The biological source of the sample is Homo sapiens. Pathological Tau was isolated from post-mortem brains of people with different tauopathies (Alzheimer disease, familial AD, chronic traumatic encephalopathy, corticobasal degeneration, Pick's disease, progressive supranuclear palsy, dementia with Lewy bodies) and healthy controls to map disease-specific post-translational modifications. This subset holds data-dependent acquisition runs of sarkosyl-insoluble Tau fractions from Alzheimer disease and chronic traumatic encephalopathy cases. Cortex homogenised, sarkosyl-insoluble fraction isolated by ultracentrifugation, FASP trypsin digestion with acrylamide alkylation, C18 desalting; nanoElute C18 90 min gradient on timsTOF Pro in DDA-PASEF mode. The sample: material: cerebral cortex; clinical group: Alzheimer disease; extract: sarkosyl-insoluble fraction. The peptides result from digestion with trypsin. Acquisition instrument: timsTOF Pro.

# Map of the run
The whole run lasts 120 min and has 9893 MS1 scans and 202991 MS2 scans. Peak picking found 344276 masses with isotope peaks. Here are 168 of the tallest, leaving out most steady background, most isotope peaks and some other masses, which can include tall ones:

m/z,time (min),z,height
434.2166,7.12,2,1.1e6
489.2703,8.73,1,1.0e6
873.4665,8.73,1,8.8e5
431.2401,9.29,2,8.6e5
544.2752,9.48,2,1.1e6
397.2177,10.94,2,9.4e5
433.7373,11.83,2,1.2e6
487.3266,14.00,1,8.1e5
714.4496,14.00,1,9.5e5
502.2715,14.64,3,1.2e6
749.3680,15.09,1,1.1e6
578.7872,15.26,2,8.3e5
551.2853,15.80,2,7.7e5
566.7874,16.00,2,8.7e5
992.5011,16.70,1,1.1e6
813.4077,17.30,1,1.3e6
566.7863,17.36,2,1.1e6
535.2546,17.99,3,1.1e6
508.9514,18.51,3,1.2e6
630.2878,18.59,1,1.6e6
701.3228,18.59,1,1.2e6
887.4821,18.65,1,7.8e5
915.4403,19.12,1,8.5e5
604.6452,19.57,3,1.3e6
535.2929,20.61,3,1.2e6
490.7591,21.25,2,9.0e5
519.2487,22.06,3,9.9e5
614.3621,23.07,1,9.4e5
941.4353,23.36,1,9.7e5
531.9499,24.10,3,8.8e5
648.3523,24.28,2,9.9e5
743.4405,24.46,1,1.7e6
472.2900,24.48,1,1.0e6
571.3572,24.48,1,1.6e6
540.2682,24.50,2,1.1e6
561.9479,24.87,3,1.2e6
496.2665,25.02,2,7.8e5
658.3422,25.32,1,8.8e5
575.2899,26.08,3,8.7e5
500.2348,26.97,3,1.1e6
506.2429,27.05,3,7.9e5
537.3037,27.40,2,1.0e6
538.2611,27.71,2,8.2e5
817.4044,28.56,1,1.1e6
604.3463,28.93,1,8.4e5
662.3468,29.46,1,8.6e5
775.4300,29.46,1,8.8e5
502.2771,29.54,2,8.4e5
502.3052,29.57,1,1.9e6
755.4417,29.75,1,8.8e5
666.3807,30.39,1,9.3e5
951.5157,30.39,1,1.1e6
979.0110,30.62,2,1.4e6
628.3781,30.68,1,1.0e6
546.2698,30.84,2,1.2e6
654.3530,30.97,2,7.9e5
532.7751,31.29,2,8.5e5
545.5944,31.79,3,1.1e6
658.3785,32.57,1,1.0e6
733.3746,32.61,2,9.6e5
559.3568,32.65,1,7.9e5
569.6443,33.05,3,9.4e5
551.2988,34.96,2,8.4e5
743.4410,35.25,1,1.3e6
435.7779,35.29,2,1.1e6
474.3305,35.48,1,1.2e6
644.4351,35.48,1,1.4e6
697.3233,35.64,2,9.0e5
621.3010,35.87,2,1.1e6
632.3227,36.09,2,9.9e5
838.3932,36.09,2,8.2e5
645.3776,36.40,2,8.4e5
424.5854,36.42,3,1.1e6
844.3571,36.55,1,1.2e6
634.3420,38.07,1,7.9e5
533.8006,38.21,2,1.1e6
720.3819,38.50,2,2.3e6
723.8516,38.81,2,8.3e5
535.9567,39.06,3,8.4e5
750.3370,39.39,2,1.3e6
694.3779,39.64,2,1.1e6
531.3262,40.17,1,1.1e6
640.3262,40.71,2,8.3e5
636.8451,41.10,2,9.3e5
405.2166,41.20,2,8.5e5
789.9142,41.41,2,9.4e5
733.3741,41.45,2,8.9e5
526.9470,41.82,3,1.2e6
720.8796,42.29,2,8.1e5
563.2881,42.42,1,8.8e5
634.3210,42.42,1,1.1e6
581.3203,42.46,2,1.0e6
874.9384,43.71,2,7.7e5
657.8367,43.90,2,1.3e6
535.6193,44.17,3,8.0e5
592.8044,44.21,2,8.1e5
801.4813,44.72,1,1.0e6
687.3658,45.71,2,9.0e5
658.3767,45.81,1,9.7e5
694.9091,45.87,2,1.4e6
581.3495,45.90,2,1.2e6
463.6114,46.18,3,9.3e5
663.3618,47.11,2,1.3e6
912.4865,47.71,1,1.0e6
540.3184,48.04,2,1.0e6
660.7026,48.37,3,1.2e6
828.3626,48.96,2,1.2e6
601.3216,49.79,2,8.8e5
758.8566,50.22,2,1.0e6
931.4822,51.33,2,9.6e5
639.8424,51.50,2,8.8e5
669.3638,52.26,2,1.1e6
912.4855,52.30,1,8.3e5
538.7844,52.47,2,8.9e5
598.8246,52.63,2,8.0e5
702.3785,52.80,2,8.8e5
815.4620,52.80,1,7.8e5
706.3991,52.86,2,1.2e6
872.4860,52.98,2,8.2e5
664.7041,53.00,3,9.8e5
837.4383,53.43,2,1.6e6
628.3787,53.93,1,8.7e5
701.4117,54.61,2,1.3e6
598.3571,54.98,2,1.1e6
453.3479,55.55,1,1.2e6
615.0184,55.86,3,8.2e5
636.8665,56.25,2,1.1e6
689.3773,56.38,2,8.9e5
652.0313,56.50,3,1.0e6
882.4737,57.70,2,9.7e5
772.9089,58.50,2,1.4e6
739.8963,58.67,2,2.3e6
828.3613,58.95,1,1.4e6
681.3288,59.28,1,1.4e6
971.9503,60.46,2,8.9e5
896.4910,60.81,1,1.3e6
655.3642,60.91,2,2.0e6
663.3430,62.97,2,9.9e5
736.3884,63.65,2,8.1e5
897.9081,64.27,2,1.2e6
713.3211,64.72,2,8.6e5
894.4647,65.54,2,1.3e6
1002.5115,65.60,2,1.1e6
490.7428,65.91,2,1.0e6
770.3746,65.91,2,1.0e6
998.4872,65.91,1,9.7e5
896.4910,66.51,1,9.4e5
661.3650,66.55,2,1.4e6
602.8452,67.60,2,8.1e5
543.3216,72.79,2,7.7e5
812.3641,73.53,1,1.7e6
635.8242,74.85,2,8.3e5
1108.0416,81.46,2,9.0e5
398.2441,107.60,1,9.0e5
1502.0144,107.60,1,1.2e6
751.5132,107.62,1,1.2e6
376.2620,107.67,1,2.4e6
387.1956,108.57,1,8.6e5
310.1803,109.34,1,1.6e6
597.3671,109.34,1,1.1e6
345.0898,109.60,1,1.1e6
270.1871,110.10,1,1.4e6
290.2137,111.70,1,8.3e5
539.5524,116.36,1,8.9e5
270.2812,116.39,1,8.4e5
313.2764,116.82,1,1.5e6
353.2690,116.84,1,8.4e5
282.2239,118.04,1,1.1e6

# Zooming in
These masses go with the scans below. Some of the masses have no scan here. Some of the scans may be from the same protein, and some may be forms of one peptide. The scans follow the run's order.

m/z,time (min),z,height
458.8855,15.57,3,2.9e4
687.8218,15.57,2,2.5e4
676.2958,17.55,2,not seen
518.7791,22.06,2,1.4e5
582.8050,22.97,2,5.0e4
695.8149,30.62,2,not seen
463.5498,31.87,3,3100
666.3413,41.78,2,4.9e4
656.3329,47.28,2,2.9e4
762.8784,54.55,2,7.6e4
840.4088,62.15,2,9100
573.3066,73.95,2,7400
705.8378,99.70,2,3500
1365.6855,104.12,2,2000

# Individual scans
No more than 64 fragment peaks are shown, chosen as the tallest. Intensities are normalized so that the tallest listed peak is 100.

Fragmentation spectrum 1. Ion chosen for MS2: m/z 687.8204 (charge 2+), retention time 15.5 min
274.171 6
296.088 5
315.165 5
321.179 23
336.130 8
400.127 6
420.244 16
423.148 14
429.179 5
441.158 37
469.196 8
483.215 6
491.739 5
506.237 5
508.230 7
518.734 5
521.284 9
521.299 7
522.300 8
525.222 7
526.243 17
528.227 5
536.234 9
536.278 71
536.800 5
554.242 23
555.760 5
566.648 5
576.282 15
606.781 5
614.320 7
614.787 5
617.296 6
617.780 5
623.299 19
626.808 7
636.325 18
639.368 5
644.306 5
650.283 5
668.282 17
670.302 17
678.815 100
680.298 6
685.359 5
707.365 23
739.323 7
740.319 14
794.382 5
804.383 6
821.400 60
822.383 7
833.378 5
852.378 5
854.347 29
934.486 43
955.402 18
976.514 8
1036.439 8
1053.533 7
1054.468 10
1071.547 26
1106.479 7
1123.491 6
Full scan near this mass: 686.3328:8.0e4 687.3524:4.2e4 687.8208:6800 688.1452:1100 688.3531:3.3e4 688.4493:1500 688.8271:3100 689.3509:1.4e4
What it could be: {"EC[+71.0371]HLNADTVSSK": "99%"}
Protein: AP-2 complex subunit beta (AP2B1, P63010)
Fragment ions:
- y3, 321.179
- y4, 420.244
- b3-H2O, 423.148
- b3, 441.158
- b8-H2O^2+, 469.196
- b9-H2O^2+, 518.734
- y5, 521.299
- a4, 526.243
- b4-H2O, 536.234
- y10^2+, 536.278
- b4, 554.242
- y11-NH3^2+, 614.787
- y11^2+, 623.299
- y6, 636.325
- b5-H2O, 650.283
- b5, 668.282
- prec-H2O^2+, 678.815
- y7, 707.365
- b6, 739.323
- y8-NH3, 804.383
- y8, 821.400
- b7, 854.347
- y9, 934.486
- b8, 955.402
- b9-H2O, 1036.439
- y10-H2O, 1053.533
- b9, 1054.468
- y10, 1071.547
- b10-H2O, 1123.491

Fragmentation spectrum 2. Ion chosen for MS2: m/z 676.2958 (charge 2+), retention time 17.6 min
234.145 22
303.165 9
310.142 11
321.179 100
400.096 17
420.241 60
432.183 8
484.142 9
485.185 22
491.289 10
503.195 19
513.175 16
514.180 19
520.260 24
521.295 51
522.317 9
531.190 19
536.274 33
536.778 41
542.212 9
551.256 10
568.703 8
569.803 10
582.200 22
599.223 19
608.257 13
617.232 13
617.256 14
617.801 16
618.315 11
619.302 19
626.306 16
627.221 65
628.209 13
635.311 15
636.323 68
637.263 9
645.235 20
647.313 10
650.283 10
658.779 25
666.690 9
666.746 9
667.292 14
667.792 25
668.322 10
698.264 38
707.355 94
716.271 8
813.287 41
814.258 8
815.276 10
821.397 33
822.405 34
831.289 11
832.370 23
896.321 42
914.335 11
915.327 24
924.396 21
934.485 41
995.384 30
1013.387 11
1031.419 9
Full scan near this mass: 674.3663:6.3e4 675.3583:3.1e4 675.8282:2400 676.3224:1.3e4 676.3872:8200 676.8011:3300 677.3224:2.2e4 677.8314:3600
Against scan 1, the neutral mass is about 23.05 Da lighter. The peaks in common include that scan's y3, y4, y5, y6, y7, y8, y9 and y10^2+. Shifted by that mass: that scan's b4 to 531.190, b5 to 645.235, b6 to 716.271, b7 to 831.289, b9 to 1031.419.
What it could be: {"EC[+47.9847]HLNADTVSSK": "90%"}
Protein: AP-2 complex subunit beta (AP2B1, P63010)
Fragment ions:
- y2, 234.145
- y3-H2O, 303.165
- y3, 321.179
- b3-H2O, 400.096
- y4, 420.241
- a4, 503.195
- b4-H2O, 513.175
- y5, 521.295
- b4, 531.190
- y10^2+, 536.274
- y10^2+ iso1, 536.778
- a5, 617.232
- y6-H2O, 618.315
- y6-NH3, 619.302
- b5-H2O, 627.221
- b5-NH3, 628.209
- y6, 636.323
- b5, 645.235
- prec-H2O^2+, 667.292
- prec-NH3^2+, 667.792
- b6-H2O, 698.264
- y7, 707.355
- b6, 716.271
- b7-H2O, 813.287
- b7-NH3, 814.258
- y8, 821.397
- y8 iso1, 822.405
- b7, 831.289
- b8-H2O, 914.335
- b8-NH3, 915.327
- y9, 934.485
- b9-H2O, 1013.387
- b9, 1031.419

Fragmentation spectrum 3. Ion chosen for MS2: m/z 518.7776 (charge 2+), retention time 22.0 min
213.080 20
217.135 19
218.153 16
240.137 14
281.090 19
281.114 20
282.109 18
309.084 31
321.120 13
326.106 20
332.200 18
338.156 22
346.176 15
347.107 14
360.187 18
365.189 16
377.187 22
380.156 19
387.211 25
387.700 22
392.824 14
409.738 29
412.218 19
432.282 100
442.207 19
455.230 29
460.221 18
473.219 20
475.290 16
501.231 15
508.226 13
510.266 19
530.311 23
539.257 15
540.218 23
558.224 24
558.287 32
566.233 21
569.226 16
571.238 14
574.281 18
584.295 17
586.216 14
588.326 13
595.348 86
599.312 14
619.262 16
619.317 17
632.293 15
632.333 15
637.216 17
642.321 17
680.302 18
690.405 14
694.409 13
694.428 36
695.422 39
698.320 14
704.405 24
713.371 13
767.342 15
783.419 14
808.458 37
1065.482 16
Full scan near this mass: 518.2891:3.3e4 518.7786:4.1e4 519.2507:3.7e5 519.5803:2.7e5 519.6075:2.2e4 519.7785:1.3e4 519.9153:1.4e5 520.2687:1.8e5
What it could be: {"NNNVYTIAK": "99%"}
Protein: AP-2 complex subunit beta (AP2B1, P63010)
Fragment ions:
- y2, 218.153
- b3-NH3, 326.106
- y4, 432.282
- b4, 442.207
- prec-NH3^2+, 510.266
- y5, 595.348
- y6, 694.409
- y7, 808.458

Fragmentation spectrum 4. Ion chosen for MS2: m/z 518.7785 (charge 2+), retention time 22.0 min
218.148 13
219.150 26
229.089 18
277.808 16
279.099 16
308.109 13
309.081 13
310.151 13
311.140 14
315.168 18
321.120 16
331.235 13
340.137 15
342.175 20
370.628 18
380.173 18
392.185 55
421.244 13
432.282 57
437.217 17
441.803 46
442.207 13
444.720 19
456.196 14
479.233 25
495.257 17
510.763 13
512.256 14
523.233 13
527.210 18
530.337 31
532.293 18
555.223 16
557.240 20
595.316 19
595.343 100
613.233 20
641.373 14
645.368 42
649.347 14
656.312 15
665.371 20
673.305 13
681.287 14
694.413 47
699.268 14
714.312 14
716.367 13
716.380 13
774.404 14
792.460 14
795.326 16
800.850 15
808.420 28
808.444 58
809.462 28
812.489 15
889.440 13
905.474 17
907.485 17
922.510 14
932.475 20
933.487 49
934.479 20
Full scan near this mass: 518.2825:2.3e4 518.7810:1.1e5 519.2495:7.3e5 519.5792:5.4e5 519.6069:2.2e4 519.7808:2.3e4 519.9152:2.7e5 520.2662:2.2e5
The same precursor as scan 3 and at about the same time. Recurring here: that scan's b4, y2, y4, y5, y6 and y7.
What it could be: {"NNNVYTIAK": "99%"}
Protein: AP-2 complex subunit beta (AP2B1, P63010)
Fragment ions:
- y2, 218.148
- b2, 229.089
- y3, 331.235
- y4, 432.282
- b4, 442.207
- y5, 595.343
- y6, 694.413
- y7, 808.444
- y8-NH3, 905.474
- y8, 922.510

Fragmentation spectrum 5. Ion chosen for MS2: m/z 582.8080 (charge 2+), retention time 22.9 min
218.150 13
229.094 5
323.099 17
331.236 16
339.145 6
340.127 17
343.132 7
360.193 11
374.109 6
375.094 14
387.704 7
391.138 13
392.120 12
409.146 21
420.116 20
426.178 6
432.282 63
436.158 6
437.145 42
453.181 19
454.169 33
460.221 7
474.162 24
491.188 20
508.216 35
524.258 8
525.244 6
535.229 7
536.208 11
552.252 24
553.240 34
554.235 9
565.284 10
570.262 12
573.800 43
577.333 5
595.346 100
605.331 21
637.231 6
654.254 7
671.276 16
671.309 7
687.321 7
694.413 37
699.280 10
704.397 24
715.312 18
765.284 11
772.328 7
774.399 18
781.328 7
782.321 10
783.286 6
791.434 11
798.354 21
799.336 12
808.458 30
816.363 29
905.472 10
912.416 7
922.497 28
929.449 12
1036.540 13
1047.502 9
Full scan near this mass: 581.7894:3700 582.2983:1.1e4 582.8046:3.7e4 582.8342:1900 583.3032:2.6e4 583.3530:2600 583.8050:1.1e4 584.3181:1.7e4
Against scan 4, this peptide measures about 128.06 Da heavier. Shared peaks include that scan's y2, y3, y4, y5, y6, y7 and y8. Moved by the same mass: scan 4's b4 to 570.262 (b5 here).
What it could be: {"QNNNVYTIAK": "99%"}
Protein: AP-2 complex subunit beta (AP2B1, P63010)
Fragment ions:
- y2, 218.150
- internal-NN, 229.094
- y3, 331.236
- b3-H2O, 339.145
- b3-NH3, 340.127
- y4, 432.282
- b4-H2O, 453.181
- b4-NH3, 454.169
- b5-H2O, 552.252
- b5-NH3, 553.240
- b5, 570.262
- prec-H2O^2+, 573.800
- y5-H2O, 577.333
- y5, 595.346
- y6, 694.413
- b6-H2O, 715.312
- y7-NH3, 791.434
- y7, 808.458
- b7-H2O, 816.363
- y8-NH3, 905.472
- y8, 922.497
- b8-H2O, 929.449
- y9, 1036.540

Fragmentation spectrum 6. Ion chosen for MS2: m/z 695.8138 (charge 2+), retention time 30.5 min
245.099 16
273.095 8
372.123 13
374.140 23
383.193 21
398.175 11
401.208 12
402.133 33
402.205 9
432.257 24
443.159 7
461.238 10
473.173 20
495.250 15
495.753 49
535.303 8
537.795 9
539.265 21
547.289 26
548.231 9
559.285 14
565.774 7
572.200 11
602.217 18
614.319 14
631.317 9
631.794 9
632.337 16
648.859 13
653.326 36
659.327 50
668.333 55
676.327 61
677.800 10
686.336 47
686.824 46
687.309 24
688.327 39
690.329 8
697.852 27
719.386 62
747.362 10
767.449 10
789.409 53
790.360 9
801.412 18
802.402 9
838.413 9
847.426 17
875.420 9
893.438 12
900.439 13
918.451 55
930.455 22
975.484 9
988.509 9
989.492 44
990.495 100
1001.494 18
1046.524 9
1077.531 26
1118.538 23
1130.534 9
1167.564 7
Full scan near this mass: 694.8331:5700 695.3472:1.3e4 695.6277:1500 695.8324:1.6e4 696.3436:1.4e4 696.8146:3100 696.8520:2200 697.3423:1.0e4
What it could be: {"FMTM[+15.9949]NAEDEKR isolated at M+3": "45%"}
Protein: Potassium channel subfamily K member 3 (KCNK3, O14649), if the peptide is right
Fragment ions:
- y3, 432.257
- y4, 547.289
- y5, 676.327
- y6, 747.362

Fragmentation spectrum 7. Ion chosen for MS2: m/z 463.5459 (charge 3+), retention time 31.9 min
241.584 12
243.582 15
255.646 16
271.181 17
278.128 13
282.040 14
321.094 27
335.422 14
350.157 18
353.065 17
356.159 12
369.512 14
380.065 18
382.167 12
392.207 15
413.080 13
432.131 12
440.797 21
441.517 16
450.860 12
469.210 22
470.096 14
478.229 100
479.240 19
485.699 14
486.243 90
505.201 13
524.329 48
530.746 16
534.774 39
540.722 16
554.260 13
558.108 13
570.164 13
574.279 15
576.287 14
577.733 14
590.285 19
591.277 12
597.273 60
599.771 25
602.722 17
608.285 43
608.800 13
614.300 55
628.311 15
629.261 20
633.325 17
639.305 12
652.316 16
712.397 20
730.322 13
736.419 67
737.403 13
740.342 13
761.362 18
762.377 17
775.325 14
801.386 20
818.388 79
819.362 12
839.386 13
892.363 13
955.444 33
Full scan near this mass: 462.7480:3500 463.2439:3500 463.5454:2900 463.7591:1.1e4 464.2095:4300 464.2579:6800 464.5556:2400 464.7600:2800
What it could be: {"[+42.0106]-MM[+15.9949]IHGFQSSHR": "98%"}
Protein: TIP41-like protein (TIPRL, O75663)
Fragment ions:
- b2, 321.094
- y4-NH3, 469.210
- y8^2+, 478.229
- y4, 486.243
- y9^2+, 534.774
- y10-CH4SO^2+, 576.287
- y5-NH3, 597.273
- y10-NH3^2+, 599.771
- y10^2+, 608.285
- y5, 614.300
- y6, 761.362
- b6, 775.325
- y7, 818.388
- b7-CH4SO, 839.386
- y8, 955.444

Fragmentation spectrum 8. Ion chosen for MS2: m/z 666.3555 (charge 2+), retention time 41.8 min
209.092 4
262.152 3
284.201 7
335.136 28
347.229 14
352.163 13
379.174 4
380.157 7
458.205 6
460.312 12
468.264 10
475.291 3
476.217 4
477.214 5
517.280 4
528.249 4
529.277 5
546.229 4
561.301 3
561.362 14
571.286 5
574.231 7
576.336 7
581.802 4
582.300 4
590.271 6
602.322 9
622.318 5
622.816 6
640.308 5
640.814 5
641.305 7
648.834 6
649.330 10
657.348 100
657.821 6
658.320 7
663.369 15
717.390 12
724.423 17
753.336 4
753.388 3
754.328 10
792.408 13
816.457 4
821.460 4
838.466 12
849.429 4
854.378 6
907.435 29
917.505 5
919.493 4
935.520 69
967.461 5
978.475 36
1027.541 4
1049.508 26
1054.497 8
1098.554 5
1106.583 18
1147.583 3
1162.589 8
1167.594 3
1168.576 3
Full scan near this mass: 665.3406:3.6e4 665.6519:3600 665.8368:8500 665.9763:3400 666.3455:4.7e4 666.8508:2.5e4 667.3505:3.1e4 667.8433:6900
What it could be: {"QPGNPNYTLSLK": "99%"}
Protein: AP-2 complex subunit beta (AP2B1, P63010)
Fragment ions:
- b2-NH3, 209.092
- y3, 347.229
- b4-H2O, 379.174
- b4-NH3, 380.157
- y4, 460.312
- y8^2+, 468.264
- internal-PNYT, 476.217
- y5, 561.362
- b6-H2O, 590.271
- y11^2+, 602.322
- prec-H2O^2+, 657.348
- y6, 724.423
- b7-H2O, 753.336
- y7, 838.466
- b8-H2O, 854.378
- y8-H2O, 917.505
- y8, 935.520
- b9-H2O, 967.461
- b10-H2O, 1054.497
- y10, 1106.583

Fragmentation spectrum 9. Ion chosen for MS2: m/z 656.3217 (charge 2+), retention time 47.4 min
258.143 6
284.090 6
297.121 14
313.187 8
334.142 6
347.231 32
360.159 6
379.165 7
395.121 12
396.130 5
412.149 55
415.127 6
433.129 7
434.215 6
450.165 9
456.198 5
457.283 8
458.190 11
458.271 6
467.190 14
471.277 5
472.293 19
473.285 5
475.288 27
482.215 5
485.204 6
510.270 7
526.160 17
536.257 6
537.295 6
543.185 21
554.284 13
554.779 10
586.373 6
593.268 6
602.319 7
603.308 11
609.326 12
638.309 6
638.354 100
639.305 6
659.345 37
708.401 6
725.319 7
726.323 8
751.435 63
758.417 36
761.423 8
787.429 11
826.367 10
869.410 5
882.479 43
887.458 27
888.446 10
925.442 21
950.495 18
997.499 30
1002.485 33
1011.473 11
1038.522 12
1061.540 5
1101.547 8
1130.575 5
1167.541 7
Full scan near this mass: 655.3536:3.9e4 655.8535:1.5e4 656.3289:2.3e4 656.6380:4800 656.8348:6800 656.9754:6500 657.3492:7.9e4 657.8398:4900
What it could be: {"EGQDMLYQSLK": "99%"}
Protein: AP-2 complex subunit beta (AP2B1, P63010) (or a close relative)
Fragment ions:
- b3-H2O, 297.121
- y3, 347.231
- internal-DML, 360.159
- internal-YQS, 379.165
- b4-H2O, 412.149
- y4-H2O, 457.283
- y4, 475.288
- internal-MLYQ, 536.257
- b5-H2O, 543.185
- y9-H2O^2+, 554.284
- y9-NH3^2+, 554.779
- y5, 638.354
- y6, 751.435
- y7, 882.479
- y8, 997.499

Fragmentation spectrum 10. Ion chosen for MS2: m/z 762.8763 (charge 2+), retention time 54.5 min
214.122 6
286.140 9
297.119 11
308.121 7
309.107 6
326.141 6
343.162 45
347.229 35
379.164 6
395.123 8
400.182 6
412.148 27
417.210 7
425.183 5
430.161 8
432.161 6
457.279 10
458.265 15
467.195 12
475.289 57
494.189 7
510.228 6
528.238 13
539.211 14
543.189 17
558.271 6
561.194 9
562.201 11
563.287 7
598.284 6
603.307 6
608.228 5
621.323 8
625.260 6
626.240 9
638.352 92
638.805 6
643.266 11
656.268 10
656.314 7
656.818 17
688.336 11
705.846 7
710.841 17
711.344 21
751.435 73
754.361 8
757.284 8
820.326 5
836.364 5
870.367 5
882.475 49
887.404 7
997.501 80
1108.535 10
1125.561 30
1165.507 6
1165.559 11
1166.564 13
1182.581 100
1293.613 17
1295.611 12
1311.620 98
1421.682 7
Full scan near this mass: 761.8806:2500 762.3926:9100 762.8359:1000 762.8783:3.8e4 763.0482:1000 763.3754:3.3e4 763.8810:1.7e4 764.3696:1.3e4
Against scan 9, this peptide measures about 213.11 Da heavier. Recurring here: scan 9's y3, y4, y5, y6, y7 and y8.
What it could be: {"NVEGQDMLYQSLK": "99%"}
Protein: AP-2 complex subunit beta (AP2B1, P63010) (or a close relative)
Fragment ions:
- b2, 214.122
- internal-VEG, 286.140
- b3, 343.162
- y3, 347.229
- b4, 400.182
- y4-H2O, 457.279
- y4-NH3, 458.265
- y4, 475.289
- b5-H2O, 510.228
- b5, 528.238
- y9^2+, 563.287
- y5-NH3, 621.323
- b6-H2O, 625.260
- b6-NH3, 626.240
- y5, 638.352
- b6, 643.266
- y11^2+, 656.314
- y12^2+, 705.846
- y6, 751.435
- prec-NH3^2+, 754.361
- b7-NH3, 757.284
- b8-NH3, 870.367
- y7, 882.475
- b8, 887.404
- y8, 997.501
- y9-NH3, 1108.535
- y9, 1125.561
- y10-NH3, 1165.559
- y10-NH3 iso1, 1166.564
- y10, 1182.581
- y11-H2O, 1293.613
- y11, 1311.620

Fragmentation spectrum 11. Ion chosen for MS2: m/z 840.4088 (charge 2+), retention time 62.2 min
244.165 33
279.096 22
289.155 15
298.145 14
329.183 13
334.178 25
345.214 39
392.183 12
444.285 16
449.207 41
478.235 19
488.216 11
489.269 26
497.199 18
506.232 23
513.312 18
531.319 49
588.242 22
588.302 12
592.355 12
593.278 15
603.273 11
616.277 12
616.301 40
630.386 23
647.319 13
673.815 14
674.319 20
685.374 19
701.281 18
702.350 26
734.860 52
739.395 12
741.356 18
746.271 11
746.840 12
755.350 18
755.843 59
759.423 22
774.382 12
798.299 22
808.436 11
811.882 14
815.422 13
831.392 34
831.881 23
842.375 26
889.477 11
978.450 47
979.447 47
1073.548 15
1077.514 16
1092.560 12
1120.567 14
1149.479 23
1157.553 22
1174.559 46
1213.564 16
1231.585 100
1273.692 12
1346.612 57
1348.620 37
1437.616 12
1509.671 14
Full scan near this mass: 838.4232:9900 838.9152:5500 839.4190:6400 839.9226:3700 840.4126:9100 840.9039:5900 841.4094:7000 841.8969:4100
What it could be: unassigned

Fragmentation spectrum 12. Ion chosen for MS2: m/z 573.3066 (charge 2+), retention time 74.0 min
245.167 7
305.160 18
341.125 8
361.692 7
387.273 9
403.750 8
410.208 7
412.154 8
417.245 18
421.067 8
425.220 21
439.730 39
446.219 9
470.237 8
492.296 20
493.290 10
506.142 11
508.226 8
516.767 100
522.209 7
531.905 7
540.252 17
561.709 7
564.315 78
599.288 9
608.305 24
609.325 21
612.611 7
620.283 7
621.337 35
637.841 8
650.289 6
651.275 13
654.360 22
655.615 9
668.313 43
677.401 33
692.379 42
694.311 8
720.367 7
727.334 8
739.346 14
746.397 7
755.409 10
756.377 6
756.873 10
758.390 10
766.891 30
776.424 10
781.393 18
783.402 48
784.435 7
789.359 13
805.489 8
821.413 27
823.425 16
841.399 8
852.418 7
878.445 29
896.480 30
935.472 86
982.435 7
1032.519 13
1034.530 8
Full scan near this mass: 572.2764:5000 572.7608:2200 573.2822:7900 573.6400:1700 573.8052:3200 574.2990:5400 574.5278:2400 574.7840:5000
What it could be: {"LPGPLQDMFK": "99%"}
Protein: Complexin-2 (CPLX2, Q6PUV4)
Fragment ions:
- y3, 425.220
- y7^2+, 439.730
- y9^2+, 516.767
- y4, 540.252
- internal-PGPLQD, 608.305
- y5-H2O, 650.289
- y5-NH3, 651.275
- y5, 668.313
- y6, 781.393
- b8, 852.418
- y7, 878.445
- y8, 935.472
- y9, 1032.519

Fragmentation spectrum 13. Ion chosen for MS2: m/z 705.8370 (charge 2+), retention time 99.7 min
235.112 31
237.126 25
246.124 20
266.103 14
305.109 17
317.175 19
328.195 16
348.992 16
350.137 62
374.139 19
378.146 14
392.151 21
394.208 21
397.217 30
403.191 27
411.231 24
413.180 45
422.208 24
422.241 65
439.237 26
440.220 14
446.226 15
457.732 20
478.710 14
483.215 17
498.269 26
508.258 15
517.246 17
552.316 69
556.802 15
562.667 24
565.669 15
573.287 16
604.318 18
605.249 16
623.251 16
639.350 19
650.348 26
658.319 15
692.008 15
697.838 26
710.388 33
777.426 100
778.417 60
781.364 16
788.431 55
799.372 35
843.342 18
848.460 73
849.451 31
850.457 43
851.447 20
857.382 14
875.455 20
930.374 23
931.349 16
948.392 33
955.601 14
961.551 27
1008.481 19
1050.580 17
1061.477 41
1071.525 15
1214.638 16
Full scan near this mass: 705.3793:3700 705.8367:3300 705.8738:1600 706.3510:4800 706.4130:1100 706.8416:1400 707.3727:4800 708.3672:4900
What it could be: not identified

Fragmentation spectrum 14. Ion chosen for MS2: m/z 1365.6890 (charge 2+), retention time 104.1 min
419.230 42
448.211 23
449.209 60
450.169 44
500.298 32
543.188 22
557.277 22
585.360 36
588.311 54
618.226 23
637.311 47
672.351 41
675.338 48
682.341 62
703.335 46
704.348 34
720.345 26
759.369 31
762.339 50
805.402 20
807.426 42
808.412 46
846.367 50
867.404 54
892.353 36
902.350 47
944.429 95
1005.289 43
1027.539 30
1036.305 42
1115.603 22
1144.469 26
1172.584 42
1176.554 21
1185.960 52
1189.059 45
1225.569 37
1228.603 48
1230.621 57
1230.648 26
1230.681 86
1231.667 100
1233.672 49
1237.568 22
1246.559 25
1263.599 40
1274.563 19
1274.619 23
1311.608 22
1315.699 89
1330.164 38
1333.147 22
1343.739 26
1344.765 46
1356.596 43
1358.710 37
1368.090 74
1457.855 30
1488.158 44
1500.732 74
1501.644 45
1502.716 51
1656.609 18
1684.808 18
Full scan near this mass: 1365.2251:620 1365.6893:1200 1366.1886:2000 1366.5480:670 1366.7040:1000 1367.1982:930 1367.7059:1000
What it could be: {"NNIDVFYFSC[+71.0371]LIPLNVLFVEDGK": "90%"}
Protein: AP-2 complex subunit beta (AP2B1, P63010)
Fragment ions:
- y4, 448.211
- b6, 703.335
- y7, 807.426
- y10-H2O, 1115.603
- y11, 1230.681
- a10, 1246.559
- b10, 1274.563
- y12, 1343.739
- b12, 1500.732

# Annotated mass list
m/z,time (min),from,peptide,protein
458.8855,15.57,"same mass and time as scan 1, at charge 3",EC[+71.0371]HLNADTVSSK,AP2B1
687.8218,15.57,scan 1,EC[+71.0371]HLNADTVSSK,AP2B1
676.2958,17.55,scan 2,EC[+47.9847]HLNADTVSSK,AP2B1
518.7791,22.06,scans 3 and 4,NNNVYTIAK,AP2B1
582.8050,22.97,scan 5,QNNNVYTIAK,AP2B1
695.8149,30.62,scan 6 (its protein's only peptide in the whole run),FMTM[+15.9949]NAEDEKR isolated at M+3 (only a guess),"KCNK3, if the peptide is right (rests on one peptide)"
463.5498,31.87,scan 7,[+42.0106]-MM[+15.9949]IHGFQSSHR,TIPRL
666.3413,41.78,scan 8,QPGNPNYTLSLK,AP2B1
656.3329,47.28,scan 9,EGQDMLYQSLK,AP2B1 (or a close relative)
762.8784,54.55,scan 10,NVEGQDMLYQSLK,AP2B1 (or a close relative)
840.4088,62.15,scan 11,unknown,-
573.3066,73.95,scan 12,LPGPLQDMFK,CPLX2
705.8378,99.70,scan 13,unknown,-
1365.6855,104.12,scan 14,NNIDVFYFSC[+71.0371]LIPLNVLFVEDGK,AP2B1

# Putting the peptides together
- Scans 1, 2, 3, 4, 5, 8, 9, 10 and 14: 7 peptides of AP-2 complex subunit beta (AP2B1, P63010). These scans cover residues 809-831, 856-867, 869-878, 880-892 and 906-917 of its 937 residues. 2 of the peptides could also come from a close relative.